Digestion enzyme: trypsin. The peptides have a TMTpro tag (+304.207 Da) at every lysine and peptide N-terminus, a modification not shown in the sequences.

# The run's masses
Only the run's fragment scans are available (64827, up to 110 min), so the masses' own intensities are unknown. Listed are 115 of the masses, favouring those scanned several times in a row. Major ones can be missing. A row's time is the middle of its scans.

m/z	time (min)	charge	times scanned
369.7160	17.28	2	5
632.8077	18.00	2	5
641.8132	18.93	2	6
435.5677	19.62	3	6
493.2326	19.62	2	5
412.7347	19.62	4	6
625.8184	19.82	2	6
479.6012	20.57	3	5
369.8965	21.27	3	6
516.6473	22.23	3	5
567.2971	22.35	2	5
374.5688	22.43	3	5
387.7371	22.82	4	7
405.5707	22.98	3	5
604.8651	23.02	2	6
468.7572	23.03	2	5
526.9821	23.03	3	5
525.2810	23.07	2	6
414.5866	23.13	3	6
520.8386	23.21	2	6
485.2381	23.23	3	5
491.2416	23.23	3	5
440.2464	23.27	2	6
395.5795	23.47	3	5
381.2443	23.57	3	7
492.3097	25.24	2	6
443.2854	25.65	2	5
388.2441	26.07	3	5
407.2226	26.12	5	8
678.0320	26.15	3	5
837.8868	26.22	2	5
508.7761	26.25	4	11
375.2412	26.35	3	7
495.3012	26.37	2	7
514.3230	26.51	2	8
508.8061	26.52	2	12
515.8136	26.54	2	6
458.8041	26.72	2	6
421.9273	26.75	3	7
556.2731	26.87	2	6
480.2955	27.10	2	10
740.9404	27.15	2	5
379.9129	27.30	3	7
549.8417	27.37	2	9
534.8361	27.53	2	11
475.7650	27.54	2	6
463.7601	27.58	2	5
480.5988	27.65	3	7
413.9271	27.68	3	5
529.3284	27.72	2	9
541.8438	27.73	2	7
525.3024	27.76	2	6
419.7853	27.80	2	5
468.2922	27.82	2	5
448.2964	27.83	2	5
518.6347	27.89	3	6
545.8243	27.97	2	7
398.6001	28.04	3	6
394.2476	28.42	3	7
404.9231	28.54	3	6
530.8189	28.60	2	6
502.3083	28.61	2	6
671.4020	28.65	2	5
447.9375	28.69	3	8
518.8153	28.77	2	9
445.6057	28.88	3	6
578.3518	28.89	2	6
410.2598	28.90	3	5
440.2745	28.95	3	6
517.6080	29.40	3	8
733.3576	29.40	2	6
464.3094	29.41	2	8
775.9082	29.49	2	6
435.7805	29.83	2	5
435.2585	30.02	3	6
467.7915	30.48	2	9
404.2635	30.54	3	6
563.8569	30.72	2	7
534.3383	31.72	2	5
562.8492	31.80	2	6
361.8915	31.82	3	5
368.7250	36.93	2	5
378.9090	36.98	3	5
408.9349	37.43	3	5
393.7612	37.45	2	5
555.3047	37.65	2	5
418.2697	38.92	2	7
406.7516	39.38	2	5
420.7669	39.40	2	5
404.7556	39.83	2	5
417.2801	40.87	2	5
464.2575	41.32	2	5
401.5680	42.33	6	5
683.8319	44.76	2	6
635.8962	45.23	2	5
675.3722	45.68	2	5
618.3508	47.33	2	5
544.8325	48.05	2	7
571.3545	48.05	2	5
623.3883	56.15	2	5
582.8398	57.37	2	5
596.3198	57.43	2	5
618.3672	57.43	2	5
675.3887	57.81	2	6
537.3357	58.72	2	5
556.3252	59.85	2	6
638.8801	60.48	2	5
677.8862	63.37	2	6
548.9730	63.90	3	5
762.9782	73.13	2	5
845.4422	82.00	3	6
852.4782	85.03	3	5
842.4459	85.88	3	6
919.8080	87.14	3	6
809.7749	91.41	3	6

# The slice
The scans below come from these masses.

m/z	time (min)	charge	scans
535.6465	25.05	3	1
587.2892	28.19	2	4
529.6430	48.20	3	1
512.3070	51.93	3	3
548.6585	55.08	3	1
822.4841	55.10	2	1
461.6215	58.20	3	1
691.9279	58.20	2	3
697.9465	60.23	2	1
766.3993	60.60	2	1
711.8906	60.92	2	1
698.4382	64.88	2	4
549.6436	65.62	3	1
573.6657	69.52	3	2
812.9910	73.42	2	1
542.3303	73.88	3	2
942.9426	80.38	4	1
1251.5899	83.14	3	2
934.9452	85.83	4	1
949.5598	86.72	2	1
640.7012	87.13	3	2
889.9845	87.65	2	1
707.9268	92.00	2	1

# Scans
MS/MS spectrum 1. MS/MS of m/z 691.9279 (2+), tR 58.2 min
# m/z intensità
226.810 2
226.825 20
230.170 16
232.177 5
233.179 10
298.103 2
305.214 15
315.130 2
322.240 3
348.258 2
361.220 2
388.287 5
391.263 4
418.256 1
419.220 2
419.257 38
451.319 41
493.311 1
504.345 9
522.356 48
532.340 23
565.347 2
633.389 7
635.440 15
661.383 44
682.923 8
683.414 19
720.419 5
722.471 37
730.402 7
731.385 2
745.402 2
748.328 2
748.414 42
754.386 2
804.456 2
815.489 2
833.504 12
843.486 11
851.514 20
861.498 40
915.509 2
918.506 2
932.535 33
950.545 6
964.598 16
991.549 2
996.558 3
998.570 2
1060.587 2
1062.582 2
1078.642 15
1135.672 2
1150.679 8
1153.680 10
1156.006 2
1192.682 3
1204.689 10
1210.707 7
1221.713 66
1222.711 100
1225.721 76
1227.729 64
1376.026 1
Assignment: NLESIAK (99%)
Peak assignments: 451.319 (y1) | 522.356 (y2) | 635.440 (y3) | 722.471 (y4) | 851.514 (y5) | 964.598 (y6) | 419.257 (b1) | 532.340 (b2) | 661.383 (b3) | 748.414 (b4) | 861.498 (b5) | 932.535 (b6) | 833.504 (y5-H2O) | 730.402 (b4-H2O) | 731.385 (b4-NH3) | 843.486 (b5-H2O) | 915.509 (b6-NH3) | 391.263 (a1) | 504.345 (a2) | 633.389 (a3) | 720.419 (a4) | 682.923 (precursor-H2O++) | 683.414 (precursor-NH3++) | 305.214 (cleaved tag)

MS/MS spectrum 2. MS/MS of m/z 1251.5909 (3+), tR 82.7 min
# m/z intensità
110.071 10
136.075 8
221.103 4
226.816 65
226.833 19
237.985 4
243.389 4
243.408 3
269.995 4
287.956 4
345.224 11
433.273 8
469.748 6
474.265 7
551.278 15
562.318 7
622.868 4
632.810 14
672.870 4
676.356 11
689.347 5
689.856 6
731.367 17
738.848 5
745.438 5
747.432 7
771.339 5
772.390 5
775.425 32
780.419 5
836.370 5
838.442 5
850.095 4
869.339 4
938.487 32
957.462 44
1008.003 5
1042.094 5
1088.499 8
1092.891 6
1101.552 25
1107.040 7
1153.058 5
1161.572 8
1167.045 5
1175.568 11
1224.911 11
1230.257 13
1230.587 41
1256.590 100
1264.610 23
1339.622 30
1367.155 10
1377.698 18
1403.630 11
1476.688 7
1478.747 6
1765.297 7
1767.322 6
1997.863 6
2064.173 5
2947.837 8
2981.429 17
Assignment: QENVYYYITTLNENYHM(ox)PAMPEGAEEGIR (99%)
Peak assignments: 345.224 (y3) | 474.265 (y4) | 731.367 (y7) | 957.462 (y9) | 1088.499 (y10) | 1256.590 (y12) | 1403.630 (y13) | 433.273 (b1) | 562.318 (b2) | 676.356 (b3) | 775.425 (b4) | 938.487 (b5) | 1101.552 (b6) | 1264.610 (b7) | 1377.698 (b8) | 1478.747 (b9) | 1175.568 (b16++) | 1339.622 (y13-CH4SO) | 1476.688 (y14-CH4SO) | 1167.045 (b16-NH3++) | 747.432 (a4) | 1230.257 (precursor-CH4SO+++) | 110.071 (imm(H)) | 136.075 (imm(Y)) | 1230.587 (precursor-CH4SO+++ 13C)

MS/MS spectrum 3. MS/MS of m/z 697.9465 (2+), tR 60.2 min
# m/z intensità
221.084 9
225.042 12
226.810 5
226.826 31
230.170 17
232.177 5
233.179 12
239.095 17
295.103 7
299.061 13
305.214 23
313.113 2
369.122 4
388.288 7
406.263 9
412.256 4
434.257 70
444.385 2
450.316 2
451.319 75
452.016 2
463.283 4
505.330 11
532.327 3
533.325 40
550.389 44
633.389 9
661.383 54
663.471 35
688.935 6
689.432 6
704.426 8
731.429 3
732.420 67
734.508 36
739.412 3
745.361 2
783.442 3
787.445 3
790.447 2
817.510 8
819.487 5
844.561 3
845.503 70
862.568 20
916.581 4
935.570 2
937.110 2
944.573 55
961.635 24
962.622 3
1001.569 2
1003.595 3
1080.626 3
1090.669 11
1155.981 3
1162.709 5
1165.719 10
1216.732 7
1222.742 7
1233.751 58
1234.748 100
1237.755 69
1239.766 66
Assignment: EVQALVK (50%) / EVQAIVK (50%)
Peak assignments under the best match: 451.319 (y1) | 550.389 (y2) | 663.471 (y3) | 734.508 (y4) | 862.568 (y5) | 961.635 (y6) | 434.257 (b1) | 533.325 (b2) | 661.383 (b3) | 732.420 (b4) | 845.503 (b5) | 944.573 (b6) | 406.263 (a1) | 505.330 (a2) | 633.389 (a3) | 704.426 (a4) | 817.510 (a5) | 916.581 (a6) | 688.935 (precursor-H2O++) | 689.432 (precursor-NH3++) | 412.256 (int VQAL) | 305.214 (cleaved tag)

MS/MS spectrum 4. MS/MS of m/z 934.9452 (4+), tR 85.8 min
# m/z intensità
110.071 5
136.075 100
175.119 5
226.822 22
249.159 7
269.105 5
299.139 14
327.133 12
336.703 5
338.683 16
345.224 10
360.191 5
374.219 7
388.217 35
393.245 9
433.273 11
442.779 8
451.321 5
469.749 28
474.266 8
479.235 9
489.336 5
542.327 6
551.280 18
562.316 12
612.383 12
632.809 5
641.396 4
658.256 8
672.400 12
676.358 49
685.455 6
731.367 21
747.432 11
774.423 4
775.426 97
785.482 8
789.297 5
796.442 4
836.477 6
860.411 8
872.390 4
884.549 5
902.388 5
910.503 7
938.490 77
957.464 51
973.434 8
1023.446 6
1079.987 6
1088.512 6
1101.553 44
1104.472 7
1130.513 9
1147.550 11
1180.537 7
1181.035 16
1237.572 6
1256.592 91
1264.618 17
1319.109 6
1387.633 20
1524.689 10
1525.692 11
Against scan 2, this peptide measures about 16.00 Da lighter. Shared peaks include that scan's b6, b7, y3, y4, y7, y9, y10 and y12. Moved by the same mass: that scan's y13 to 1387.633.
Assignment: QENVYYYITTLNENYHMPAMPEGAEEGIR (99%)
Peak assignments: 175.119 (y1) | 345.224 (y3) | 474.266 (y4) | 731.367 (y7) | 860.411 (y8) | 957.464 (y9) | 479.235 (y9++) | 1088.512 (y10) | 1256.592 (y12) | 1387.633 (y13) | 1524.689 (y14) | 1180.537 (y21++) | 433.273 (b1) | 562.316 (b2) | 676.358 (b3) | 775.426 (b4) | 938.490 (b5) | 1101.553 (b6) | 1264.618 (b7) | 747.432 (a4) | 269.105 (int HM) | 299.139 (int YY-CO) | 327.133 (int YY) | 110.071 (imm(H)) | 136.075 (imm(Y)) | 1181.035 (y21++ 13C) | 1525.692 (y14 13C)

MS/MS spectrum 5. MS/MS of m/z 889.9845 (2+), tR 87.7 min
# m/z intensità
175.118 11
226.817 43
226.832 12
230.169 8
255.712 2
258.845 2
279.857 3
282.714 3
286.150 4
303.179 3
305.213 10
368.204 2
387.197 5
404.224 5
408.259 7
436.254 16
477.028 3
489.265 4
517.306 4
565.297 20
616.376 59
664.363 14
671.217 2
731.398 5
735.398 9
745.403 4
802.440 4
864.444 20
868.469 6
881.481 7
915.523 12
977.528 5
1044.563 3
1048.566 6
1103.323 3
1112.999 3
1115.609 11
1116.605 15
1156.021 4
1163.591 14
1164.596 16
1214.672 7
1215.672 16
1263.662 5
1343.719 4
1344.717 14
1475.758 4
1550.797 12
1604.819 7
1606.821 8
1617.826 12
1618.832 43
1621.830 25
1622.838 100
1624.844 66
Assignment: MEVAELADVLTQR (99%)
Peak assignments: 175.118 (y1) | 303.179 (y2) | 404.224 (y3) | 517.306 (y4) | 616.376 (y5) | 731.398 (y6) | 802.440 (y7) | 915.523 (y8) | 1044.563 (y9) | 1115.609 (y10) | 1214.672 (y11) | 1343.719 (y12) | 436.254 (b1) | 565.297 (b2) | 664.363 (b3) | 735.398 (b4) | 864.444 (b5) | 977.528 (b6) | 1048.566 (b7) | 1163.591 (b8) | 286.150 (y2-NH3) | 387.197 (y3-NH3) | 408.259 (a1) | 305.213 (cleaved tag) | 1116.605 (y10 13C) | 1164.596 (b8 13C)

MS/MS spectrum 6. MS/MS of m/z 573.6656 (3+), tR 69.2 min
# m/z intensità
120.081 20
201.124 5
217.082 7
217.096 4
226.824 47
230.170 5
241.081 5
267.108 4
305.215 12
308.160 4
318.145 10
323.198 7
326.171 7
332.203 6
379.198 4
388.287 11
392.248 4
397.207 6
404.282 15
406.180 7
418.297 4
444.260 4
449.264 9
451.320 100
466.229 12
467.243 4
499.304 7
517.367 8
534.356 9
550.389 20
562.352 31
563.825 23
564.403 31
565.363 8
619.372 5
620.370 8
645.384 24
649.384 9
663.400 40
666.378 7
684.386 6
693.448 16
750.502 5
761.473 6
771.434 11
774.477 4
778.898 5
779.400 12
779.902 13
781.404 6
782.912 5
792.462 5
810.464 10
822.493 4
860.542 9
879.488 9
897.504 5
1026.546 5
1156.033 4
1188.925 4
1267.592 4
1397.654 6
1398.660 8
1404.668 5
Assignment: SGITFSQ(deam)ELK (99%)
Peak assignments: 451.320 (y1) | 564.403 (y2) | 693.448 (y3) | 822.493 (y4) | 392.248 (b1) | 449.264 (b2) | 562.352 (b3) | 663.400 (b4) | 810.464 (b5) | 897.504 (b6) | 1026.546 (b7) | 645.384 (b4-H2O) | 792.462 (b5-H2O) | 879.488 (b6-H2O) | 534.356 (a3) | 217.082 (int SQ(deam)) | 120.081 (imm(F)) | 305.215 (cleaved tag)

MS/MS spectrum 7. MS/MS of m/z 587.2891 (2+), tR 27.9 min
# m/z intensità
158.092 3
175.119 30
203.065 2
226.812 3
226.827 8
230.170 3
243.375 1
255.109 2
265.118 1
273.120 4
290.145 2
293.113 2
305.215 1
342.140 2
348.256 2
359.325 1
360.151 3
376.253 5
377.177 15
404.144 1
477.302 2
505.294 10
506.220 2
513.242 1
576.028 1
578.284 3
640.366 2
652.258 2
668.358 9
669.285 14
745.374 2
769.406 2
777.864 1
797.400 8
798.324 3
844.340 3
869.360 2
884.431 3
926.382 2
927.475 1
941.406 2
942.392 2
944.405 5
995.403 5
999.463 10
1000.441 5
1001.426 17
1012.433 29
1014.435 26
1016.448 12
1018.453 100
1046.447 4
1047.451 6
Assignment: AEYESDR (99%)
Peak assignments: 175.119 (y1) | 290.145 (y2) | 377.177 (y3) | 506.220 (y4) | 669.285 (y5) | 798.324 (y6) | 376.253 (b1) | 505.294 (b2) | 668.358 (b3) | 797.400 (b4) | 884.431 (b5) | 999.463 (b6) | 158.092 (y1-NH3) | 273.120 (y2-NH3) | 360.151 (y3-NH3) | 652.258 (y5-NH3) | 348.256 (a1) | 477.302 (a2) | 640.366 (a3) | 769.406 (a4) | 578.284 (precursor-H2O++) | 305.215 (cleaved tag)

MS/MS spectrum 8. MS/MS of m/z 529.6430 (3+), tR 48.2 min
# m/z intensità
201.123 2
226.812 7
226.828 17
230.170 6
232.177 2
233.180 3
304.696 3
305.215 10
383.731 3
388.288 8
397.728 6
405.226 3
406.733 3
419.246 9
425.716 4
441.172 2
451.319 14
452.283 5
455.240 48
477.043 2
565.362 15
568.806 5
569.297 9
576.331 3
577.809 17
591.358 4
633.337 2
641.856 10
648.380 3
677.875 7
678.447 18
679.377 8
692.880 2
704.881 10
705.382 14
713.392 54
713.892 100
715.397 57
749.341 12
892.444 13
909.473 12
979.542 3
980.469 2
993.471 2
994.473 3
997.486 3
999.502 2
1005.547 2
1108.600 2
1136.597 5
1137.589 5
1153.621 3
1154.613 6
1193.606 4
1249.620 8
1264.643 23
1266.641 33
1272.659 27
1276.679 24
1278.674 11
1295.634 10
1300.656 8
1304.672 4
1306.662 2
Assignment: FRGEDLNK (99%)
Peak assignments: 451.319 (y1) | 565.362 (y2) | 678.447 (y3) | 979.542 (y6) | 452.283 (b1) | 304.696 (b2++) | 397.728 (b4++) | 909.473 (b5) | 455.240 (b5++) | 1136.597 (b7) | 568.806 (b7++) | 591.358 (b2-NH3) | 648.380 (b3-NH3) | 892.444 (b5-NH3) | 1108.600 (a7) | 305.215 (cleaved tag)

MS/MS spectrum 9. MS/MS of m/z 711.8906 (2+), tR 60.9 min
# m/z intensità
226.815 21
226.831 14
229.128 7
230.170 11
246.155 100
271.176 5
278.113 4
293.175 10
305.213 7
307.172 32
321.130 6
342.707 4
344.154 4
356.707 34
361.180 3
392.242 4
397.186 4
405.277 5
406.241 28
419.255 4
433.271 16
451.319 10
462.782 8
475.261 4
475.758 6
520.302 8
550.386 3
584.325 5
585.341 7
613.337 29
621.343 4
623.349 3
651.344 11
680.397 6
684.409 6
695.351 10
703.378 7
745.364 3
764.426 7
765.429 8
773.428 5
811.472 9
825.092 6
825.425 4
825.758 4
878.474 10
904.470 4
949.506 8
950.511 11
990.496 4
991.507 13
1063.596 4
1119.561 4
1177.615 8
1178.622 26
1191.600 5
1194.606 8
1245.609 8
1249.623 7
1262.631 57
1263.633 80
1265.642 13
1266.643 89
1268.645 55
Assignment: QSMLNAIDAR (99%)
Peak assignments: 246.155 (y2) | 361.180 (y3) | 990.496 (y9) | 433.271 (b1) | 520.302 (b2) | 651.344 (b3) | 764.426 (b4) | 878.474 (b5) | 949.506 (b6) | 1177.615 (b8) | 229.128 (y2-NH3) | 344.154 (y3-NH3) | 405.277 (a1) | 623.349 (a3) | 703.378 (precursor-NH3++) | 305.213 (cleaved tag)

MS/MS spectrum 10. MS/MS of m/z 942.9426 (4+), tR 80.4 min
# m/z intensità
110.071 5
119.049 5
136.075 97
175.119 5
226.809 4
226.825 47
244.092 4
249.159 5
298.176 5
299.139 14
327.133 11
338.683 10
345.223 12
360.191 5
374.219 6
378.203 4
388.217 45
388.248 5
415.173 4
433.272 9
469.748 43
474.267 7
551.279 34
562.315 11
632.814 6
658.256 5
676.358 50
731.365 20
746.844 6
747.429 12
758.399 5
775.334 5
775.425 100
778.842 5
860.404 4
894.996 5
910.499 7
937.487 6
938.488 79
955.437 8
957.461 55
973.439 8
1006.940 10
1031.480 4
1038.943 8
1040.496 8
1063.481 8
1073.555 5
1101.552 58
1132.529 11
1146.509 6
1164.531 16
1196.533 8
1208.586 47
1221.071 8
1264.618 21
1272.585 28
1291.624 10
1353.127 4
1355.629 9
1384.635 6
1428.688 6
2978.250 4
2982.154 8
Compared with scan 2, the neutral mass is about 15.99 Da heavier. Recurring here: that scan's b4, b5, b6, b7, y3, y4, y7 and y9. Moved by the same mass: that scan's y12 to 1272.585.
Assignment: QENVYYYITTLNENYHM(ox)PAM(ox)PEGAEEGIR (99%)
Peak assignments: 175.119 (y1) | 345.223 (y3) | 474.267 (y4) | 731.365 (y7) | 860.404 (y8) | 957.461 (y9) | 1272.585 (y12) | 778.842 (y14++) | 1038.943 (y18++) | 1196.533 (y21++) | 433.272 (b1) | 562.315 (b2) | 676.358 (b3) | 775.425 (b4) | 938.488 (b5) | 1101.552 (b6) | 1264.618 (b7) | 1040.496 (y10-CH4SO) | 1208.586 (y12-CH4SO) | 1355.629 (y13-CH4SO) | 746.844 (y14-CH4SO++) | 1006.940 (y18-CH4SO++) | 1164.531 (y21-CH4SO++) | 758.399 (b4-NH3) | 747.429 (a4) | 910.499 (a5) | 1073.555 (a6) | 244.092 (int EN) | 299.139 (int YY-CO) | 327.133 (int YY) | 360.191 (int YIT-H2O) | 378.203 (int YIT) | 415.173 (int NYH) | 110.071 (imm(H)) | 136.075 (imm(Y))

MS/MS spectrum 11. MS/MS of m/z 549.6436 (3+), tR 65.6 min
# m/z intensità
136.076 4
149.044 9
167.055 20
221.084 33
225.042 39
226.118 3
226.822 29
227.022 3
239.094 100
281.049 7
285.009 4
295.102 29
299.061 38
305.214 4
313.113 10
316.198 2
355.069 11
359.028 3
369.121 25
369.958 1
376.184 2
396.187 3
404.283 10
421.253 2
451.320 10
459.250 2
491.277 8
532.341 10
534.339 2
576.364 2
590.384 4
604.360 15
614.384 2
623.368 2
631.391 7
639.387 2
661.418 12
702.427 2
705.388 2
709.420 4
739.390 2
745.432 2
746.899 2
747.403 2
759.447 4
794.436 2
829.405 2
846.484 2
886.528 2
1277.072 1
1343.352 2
Assignment: VQPGDSGAPLFVR (90%)
Peak assignments: 421.253 (y3) | 534.339 (y4) | 631.391 (y5) | 316.198 (y5++) | 702.427 (y6) | 759.447 (y7) | 846.484 (y8) | 404.283 (b1) | 532.341 (b2) | 305.214 (cleaved tag)

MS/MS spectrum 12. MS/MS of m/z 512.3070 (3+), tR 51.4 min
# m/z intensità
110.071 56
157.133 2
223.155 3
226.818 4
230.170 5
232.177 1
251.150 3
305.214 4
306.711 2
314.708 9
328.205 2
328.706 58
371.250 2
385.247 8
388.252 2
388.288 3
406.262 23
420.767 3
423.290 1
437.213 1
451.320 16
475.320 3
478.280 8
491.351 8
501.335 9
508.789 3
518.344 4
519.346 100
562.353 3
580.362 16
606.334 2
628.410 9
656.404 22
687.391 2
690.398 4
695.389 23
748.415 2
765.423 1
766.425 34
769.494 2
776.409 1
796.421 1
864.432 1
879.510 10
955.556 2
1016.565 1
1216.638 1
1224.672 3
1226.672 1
Assignment: TLHLADEK (99%)
Peak assignments: 451.320 (y1) | 580.362 (y2) | 695.389 (y3) | 766.425 (y4) | 879.510 (y5) | 1016.565 (y6) | 508.789 (y6++) | 406.262 (b1) | 519.346 (b2) | 656.404 (b3) | 328.706 (b3++) | 769.494 (b4) | 385.247 (b4++) | 420.767 (b5++) | 955.556 (b6) | 478.280 (b6++) | 562.353 (y2-H2O) | 748.415 (y4-H2O) | 501.335 (b2-H2O) | 491.351 (a2) | 628.410 (a3) | 223.155 (int LH-CO) | 251.150 (int LH) | 437.213 (int HLAD) | 110.071 (imm(H)) | 305.214 (cleaved tag)

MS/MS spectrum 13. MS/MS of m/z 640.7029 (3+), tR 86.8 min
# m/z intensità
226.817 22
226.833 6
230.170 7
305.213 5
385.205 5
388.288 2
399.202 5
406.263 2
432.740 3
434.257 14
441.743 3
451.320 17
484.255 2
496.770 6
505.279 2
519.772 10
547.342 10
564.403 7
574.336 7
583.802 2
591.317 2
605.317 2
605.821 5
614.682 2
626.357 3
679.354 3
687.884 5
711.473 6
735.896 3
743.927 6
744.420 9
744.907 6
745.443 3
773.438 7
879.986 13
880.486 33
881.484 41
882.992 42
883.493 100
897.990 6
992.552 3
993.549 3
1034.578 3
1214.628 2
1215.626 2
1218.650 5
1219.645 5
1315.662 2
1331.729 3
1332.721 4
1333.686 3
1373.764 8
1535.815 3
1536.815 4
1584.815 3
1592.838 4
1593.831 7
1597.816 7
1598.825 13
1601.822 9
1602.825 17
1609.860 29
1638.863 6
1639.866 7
Assignment: ELPELTAEFIK plus a sodium ion in place of a proton (+21.982 Da), site not determined (40%)
Peak assignments: 451.320 (y1) | 564.403 (y2) | 711.473 (y3) | 1034.578 (y6) | 574.336 (y7++) | 1373.764 (y9) | 743.927 (y10++) | 434.257 (b1) | 547.342 (b2) | 773.438 (b4) | 406.263 (a1) | 745.443 (a4) | 305.213 (cleaved tag)

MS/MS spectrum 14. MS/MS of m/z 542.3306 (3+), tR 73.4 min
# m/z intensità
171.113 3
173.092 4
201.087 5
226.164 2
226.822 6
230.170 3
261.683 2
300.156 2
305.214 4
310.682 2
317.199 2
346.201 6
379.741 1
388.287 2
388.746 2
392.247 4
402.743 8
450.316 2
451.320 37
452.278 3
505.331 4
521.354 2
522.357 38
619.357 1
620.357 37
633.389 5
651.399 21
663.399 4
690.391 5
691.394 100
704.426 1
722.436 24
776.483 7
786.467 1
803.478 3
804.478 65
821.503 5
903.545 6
Assignment: SIDAIVAEAK (99%)
Peak assignments: 451.320 (y1) | 226.164 (y1++) | 522.357 (y2) | 261.683 (y2++) | 651.399 (y3) | 722.436 (y4) | 821.503 (y5) | 392.247 (b1) | 505.331 (b2) | 620.357 (b3) | 691.394 (b4) | 804.478 (b5) | 903.545 (b6) | 633.389 (y3-H2O) | 317.199 (y3-H2O++) | 704.426 (y4-H2O) | 402.743 (y5-NH3++) | 786.467 (b5-H2O) | 663.399 (a4) | 776.483 (a5) | 171.113 (int VA) | 173.092 (int AE-CO) | 201.087 (int AE) | 300.156 (int IDA) | 305.214 (cleaved tag)

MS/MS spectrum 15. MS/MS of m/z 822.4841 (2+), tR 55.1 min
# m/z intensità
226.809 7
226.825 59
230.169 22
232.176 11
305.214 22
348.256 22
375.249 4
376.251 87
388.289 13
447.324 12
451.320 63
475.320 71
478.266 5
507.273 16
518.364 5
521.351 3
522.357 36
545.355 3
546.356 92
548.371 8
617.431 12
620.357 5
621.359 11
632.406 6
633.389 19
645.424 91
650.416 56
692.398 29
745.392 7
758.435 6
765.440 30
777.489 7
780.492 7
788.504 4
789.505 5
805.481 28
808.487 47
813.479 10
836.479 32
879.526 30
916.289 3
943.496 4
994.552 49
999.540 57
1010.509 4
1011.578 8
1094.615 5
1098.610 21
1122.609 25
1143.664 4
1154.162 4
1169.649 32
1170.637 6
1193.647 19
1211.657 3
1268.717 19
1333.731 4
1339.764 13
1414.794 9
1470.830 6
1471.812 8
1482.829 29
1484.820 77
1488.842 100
Assignment: AVAVYADQAK (99%)
Peak assignments: 451.320 (y1) | 522.357 (y2) | 650.416 (y3) | 765.440 (y4) | 836.479 (y5) | 999.540 (y6) | 1098.610 (y7) | 1169.649 (y8) | 1268.717 (y9) | 376.251 (b1) | 475.320 (b2) | 546.356 (b3) | 645.424 (b4) | 808.487 (b5) | 879.526 (b6) | 994.552 (b7) | 1122.609 (b8) | 1193.647 (b9) | 632.406 (y3-H2O) | 633.389 (y3-NH3) | 348.256 (a1) | 447.324 (a2) | 518.364 (a3) | 617.431 (a4) | 780.492 (a5) | 1094.615 (a8) | 813.479 (precursor-H2O++) | 305.214 (cleaved tag)

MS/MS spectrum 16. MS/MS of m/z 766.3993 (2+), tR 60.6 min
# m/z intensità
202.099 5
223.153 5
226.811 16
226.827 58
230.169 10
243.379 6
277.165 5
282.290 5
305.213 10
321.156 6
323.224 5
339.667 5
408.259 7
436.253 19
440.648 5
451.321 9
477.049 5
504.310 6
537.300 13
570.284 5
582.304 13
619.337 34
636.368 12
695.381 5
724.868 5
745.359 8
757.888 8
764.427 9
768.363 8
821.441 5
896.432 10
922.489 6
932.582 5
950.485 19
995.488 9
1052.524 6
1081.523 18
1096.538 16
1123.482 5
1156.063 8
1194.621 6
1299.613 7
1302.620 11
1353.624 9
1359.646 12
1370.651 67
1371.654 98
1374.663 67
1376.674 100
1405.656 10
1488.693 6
Assignment: MTVQGEMIYR (99%)
Peak assignments: 582.304 (y4) | 768.363 (y6) | 896.432 (y7) | 995.488 (y8) | 1096.538 (y9) | 436.253 (b1) | 537.300 (b2) | 636.368 (b3) | 764.427 (b4) | 821.441 (b5) | 950.485 (b6) | 1081.523 (b7) | 1194.621 (b8) | 321.156 (y2-NH3) | 408.259 (a1) | 922.489 (a6) | 757.888 (precursor-NH3++) | 305.213 (cleaved tag)

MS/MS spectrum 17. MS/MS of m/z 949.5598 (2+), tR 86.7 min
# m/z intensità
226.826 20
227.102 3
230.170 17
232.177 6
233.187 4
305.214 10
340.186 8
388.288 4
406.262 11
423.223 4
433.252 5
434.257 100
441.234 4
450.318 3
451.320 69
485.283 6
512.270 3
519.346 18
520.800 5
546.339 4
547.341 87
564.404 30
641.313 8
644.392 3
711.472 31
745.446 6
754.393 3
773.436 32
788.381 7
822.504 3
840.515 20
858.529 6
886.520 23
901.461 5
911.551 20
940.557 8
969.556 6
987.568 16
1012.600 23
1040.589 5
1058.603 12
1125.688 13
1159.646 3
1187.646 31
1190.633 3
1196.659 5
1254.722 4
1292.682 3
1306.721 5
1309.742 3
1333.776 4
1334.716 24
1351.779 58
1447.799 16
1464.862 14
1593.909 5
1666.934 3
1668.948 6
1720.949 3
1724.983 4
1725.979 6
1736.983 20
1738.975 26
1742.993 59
Assignment: ELPELTAEFIK (99%)
Peak assignments: 451.320 (y1) | 564.404 (y2) | 711.472 (y3) | 840.515 (y4) | 911.551 (y5) | 1012.600 (y6) | 1125.688 (y7) | 1254.722 (y8) | 1351.779 (y9) | 1464.862 (y10) | 434.257 (b1) | 547.341 (b2) | 644.392 (b3) | 773.436 (b4) | 886.520 (b5) | 987.568 (b6) | 1058.603 (b7) | 1187.646 (b8) | 1334.716 (b9) | 1447.799 (b10) | 822.504 (y4-H2O) | 1333.776 (y9-H2O) | 969.556 (b6-H2O) | 1040.589 (b7-H2O) | 406.262 (a1) | 519.346 (a2) | 745.446 (a4) | 858.529 (a5) | 1159.646 (a8) | 1306.721 (a9) | 940.557 (precursor-H2O++) | 227.102 (int PE) | 340.186 (int LPE) | 441.234 (int PELT) | 512.270 (int PELTA) | 641.313 (int PELTAE) | 305.214 (cleaved tag)

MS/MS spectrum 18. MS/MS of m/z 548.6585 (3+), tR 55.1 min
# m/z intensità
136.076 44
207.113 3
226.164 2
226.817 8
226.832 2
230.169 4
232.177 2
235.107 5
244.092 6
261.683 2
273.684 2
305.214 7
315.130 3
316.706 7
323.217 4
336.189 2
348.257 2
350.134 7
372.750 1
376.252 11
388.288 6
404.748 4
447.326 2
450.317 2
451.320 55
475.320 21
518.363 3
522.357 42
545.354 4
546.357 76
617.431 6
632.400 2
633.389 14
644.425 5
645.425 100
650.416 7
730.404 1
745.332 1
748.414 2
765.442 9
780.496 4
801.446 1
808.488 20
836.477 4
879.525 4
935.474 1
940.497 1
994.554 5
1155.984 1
The same neutral mass as scan 15, at another charge and at about the same time. The peaks in common include that scan's b5, b6, b7, y1, y2, y3, y4 and y5.
Assignment: AVAVYADQAK (99%)
Peak assignments: 451.320 (y1) | 226.164 (y1++) | 522.357 (y2) | 261.683 (y2++) | 650.416 (y3) | 765.442 (y4) | 836.477 (y5) | 376.252 (b1) | 475.320 (b2) | 546.357 (b3) | 645.425 (b4) | 808.488 (b5) | 879.525 (b6) | 994.554 (b7) | 632.400 (y3-H2O) | 633.389 (y3-NH3) | 748.414 (y4-NH3) | 348.257 (a1) | 447.326 (a2) | 518.363 (a3) | 617.431 (a4) | 780.496 (a5) | 207.113 (int YA-CO) | 235.107 (int YA) | 244.092 (int DQ) | 315.130 (int ADQ) | 350.134 (int YAD) | 136.076 (imm(Y)) | 305.214 (cleaved tag)

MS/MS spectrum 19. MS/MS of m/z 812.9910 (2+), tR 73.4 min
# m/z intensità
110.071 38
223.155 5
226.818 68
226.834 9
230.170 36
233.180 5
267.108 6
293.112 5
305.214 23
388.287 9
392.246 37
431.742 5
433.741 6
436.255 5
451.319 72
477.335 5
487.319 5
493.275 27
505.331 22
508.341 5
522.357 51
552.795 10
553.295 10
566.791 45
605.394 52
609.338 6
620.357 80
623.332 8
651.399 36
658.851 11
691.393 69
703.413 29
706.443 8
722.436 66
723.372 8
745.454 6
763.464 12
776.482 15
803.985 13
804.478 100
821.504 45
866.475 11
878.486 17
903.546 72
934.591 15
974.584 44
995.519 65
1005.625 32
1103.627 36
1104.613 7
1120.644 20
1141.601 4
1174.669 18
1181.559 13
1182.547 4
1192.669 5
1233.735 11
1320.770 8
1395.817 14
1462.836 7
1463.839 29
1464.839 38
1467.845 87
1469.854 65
The same neutral mass as scan 14, at another charge and at about the same time. Shared peaks include scan 14's b4, b5, b6, y1, y2, y3, y4 and y5.
Assignment: SIDAIVAEAK (99%)
Peak assignments: 451.319 (y1) | 522.357 (y2) | 651.399 (y3) | 722.436 (y4) | 821.504 (y5) | 934.591 (y6) | 1005.625 (y7) | 1120.644 (y8) | 1233.735 (y9) | 392.246 (b1) | 505.331 (b2) | 620.357 (b3) | 691.393 (b4) | 804.478 (b5) | 903.546 (b6) | 974.584 (b7) | 1103.627 (b8) | 1174.669 (b9) | 487.319 (b2-H2O) | 477.335 (a2) | 776.482 (a5) | 803.985 (precursor-H2O++) | 305.214 (cleaved tag)

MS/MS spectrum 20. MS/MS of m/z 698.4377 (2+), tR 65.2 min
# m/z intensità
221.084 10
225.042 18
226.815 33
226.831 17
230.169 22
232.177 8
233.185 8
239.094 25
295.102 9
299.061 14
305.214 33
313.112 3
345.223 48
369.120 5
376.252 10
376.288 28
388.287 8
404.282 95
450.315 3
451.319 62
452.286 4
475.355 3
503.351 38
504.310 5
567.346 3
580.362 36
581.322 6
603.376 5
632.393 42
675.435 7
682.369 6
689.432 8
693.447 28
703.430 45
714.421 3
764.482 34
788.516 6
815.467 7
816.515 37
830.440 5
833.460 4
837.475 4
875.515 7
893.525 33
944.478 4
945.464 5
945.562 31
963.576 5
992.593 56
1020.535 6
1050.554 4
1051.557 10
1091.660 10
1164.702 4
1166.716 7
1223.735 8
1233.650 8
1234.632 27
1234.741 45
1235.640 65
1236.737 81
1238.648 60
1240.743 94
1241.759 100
Assignment: VVEALEK (99%)
Peak assignments: 451.319 (y1) | 580.362 (y2) | 693.447 (y3) | 764.482 (y4) | 893.525 (y5) | 992.593 (y6) | 404.282 (b1) | 503.351 (b2) | 632.393 (b3) | 703.430 (b4) | 816.515 (b5) | 945.562 (b6) | 675.435 (y3-H2O) | 875.515 (y5-H2O) | 376.288 (a1) | 475.355 (a2) | 788.516 (a5) | 689.432 (precursor-H2O++) | 305.214 (cleaved tag)

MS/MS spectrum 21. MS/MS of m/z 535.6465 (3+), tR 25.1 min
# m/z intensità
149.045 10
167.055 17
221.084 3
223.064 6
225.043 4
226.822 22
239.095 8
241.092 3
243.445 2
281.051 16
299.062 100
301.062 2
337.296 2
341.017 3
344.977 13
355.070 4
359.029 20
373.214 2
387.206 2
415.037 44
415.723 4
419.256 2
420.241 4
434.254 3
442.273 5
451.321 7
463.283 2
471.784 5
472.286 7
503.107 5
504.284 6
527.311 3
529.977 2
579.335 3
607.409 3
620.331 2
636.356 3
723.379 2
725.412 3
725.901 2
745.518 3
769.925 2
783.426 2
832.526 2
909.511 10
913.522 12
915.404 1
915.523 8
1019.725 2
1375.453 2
Assignment: HHGHGPAGVK (90%)
Peak assignments: 451.321 (y1) | 607.409 (y3) | 832.526 (y6) | 442.273 (b1) | 579.335 (b2) | 636.356 (b3) | 387.206 (b4++) | 415.723 (b5++) | 529.977 (precursor-NH3+++)

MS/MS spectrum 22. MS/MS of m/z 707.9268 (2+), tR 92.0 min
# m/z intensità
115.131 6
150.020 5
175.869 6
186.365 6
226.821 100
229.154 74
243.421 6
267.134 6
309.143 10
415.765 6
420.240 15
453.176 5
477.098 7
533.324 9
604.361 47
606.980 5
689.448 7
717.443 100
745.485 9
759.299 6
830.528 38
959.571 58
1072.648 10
Assignment: DLALIEINPL (99%)
Peak assignments: 229.154 (y2) | 420.240 (b1) | 533.324 (b2) | 604.361 (b3) | 717.443 (b4) | 830.528 (b5) | 959.571 (b6) | 1072.648 (b7) | 689.448 (a4)

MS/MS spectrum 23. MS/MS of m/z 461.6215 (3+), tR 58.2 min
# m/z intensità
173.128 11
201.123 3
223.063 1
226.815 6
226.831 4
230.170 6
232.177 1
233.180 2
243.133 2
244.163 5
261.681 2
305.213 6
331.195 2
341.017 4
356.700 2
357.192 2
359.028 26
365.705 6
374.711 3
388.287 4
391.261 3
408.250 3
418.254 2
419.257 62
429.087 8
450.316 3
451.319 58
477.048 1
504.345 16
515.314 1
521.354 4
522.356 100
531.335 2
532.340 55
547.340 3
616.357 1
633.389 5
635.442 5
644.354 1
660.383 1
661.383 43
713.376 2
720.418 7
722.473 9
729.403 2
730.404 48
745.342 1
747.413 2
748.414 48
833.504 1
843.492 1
Same neutral mass as scan 1, in a different charge state and at about the same time. The peaks in common include that scan's b1, b2, b3, b4, y1, y2, y3 and y4.
Assignment: NLESIAK (99%)
Peak assignments: 451.319 (y1) | 522.356 (y2) | 261.681 (y2++) | 635.442 (y3) | 722.473 (y4) | 419.257 (b1) | 532.340 (b2) | 661.383 (b3) | 748.414 (b4) | 833.504 (y5-H2O) | 515.314 (b2-NH3) | 644.354 (b3-NH3) | 730.404 (b4-H2O) | 843.492 (b5-H2O) | 391.261 (a1) | 504.345 (a2) | 633.389 (a3) | 720.418 (a4) | 173.128 (int SI-CO) | 201.123 (int SI) | 243.133 (int LE) | 305.213 (cleaved tag)

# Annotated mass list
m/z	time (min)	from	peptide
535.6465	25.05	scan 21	HHGHGPAGVK
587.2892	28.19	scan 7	AEYESDR
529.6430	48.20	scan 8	FRGEDLNK
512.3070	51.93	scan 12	TLHLADEK
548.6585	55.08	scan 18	AVAVYADQAK
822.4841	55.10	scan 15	AVAVYADQAK
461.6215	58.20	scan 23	NLESIAK
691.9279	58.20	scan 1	NLESIAK
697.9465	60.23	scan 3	EVQALVK (I or L uncertain)
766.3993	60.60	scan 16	MTVQGEMIYR
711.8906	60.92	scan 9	QSMLNAIDAR
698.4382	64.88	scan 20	VVEALEK
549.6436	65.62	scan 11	VQPGDSGAPLFVR
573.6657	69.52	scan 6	SGITFSQ(deam)ELK
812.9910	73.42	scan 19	SIDAIVAEAK
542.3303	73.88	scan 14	SIDAIVAEAK
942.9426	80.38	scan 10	QENVYYYITTLNENYHM(ox)PAM(ox)PEGAEEGIR
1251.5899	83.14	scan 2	QENVYYYITTLNENYHM(ox)PAMPEGAEEGIR
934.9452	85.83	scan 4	QENVYYYITTLNENYHMPAMPEGAEEGIR
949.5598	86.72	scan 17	ELPELTAEFIK
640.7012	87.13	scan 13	ELPELTAEFIK with a sodium ion in place of a proton (+21.982 Da); the site is not settled (only a guess)
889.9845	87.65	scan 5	MEVAELADVLTQR
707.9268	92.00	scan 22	DLALIEINPL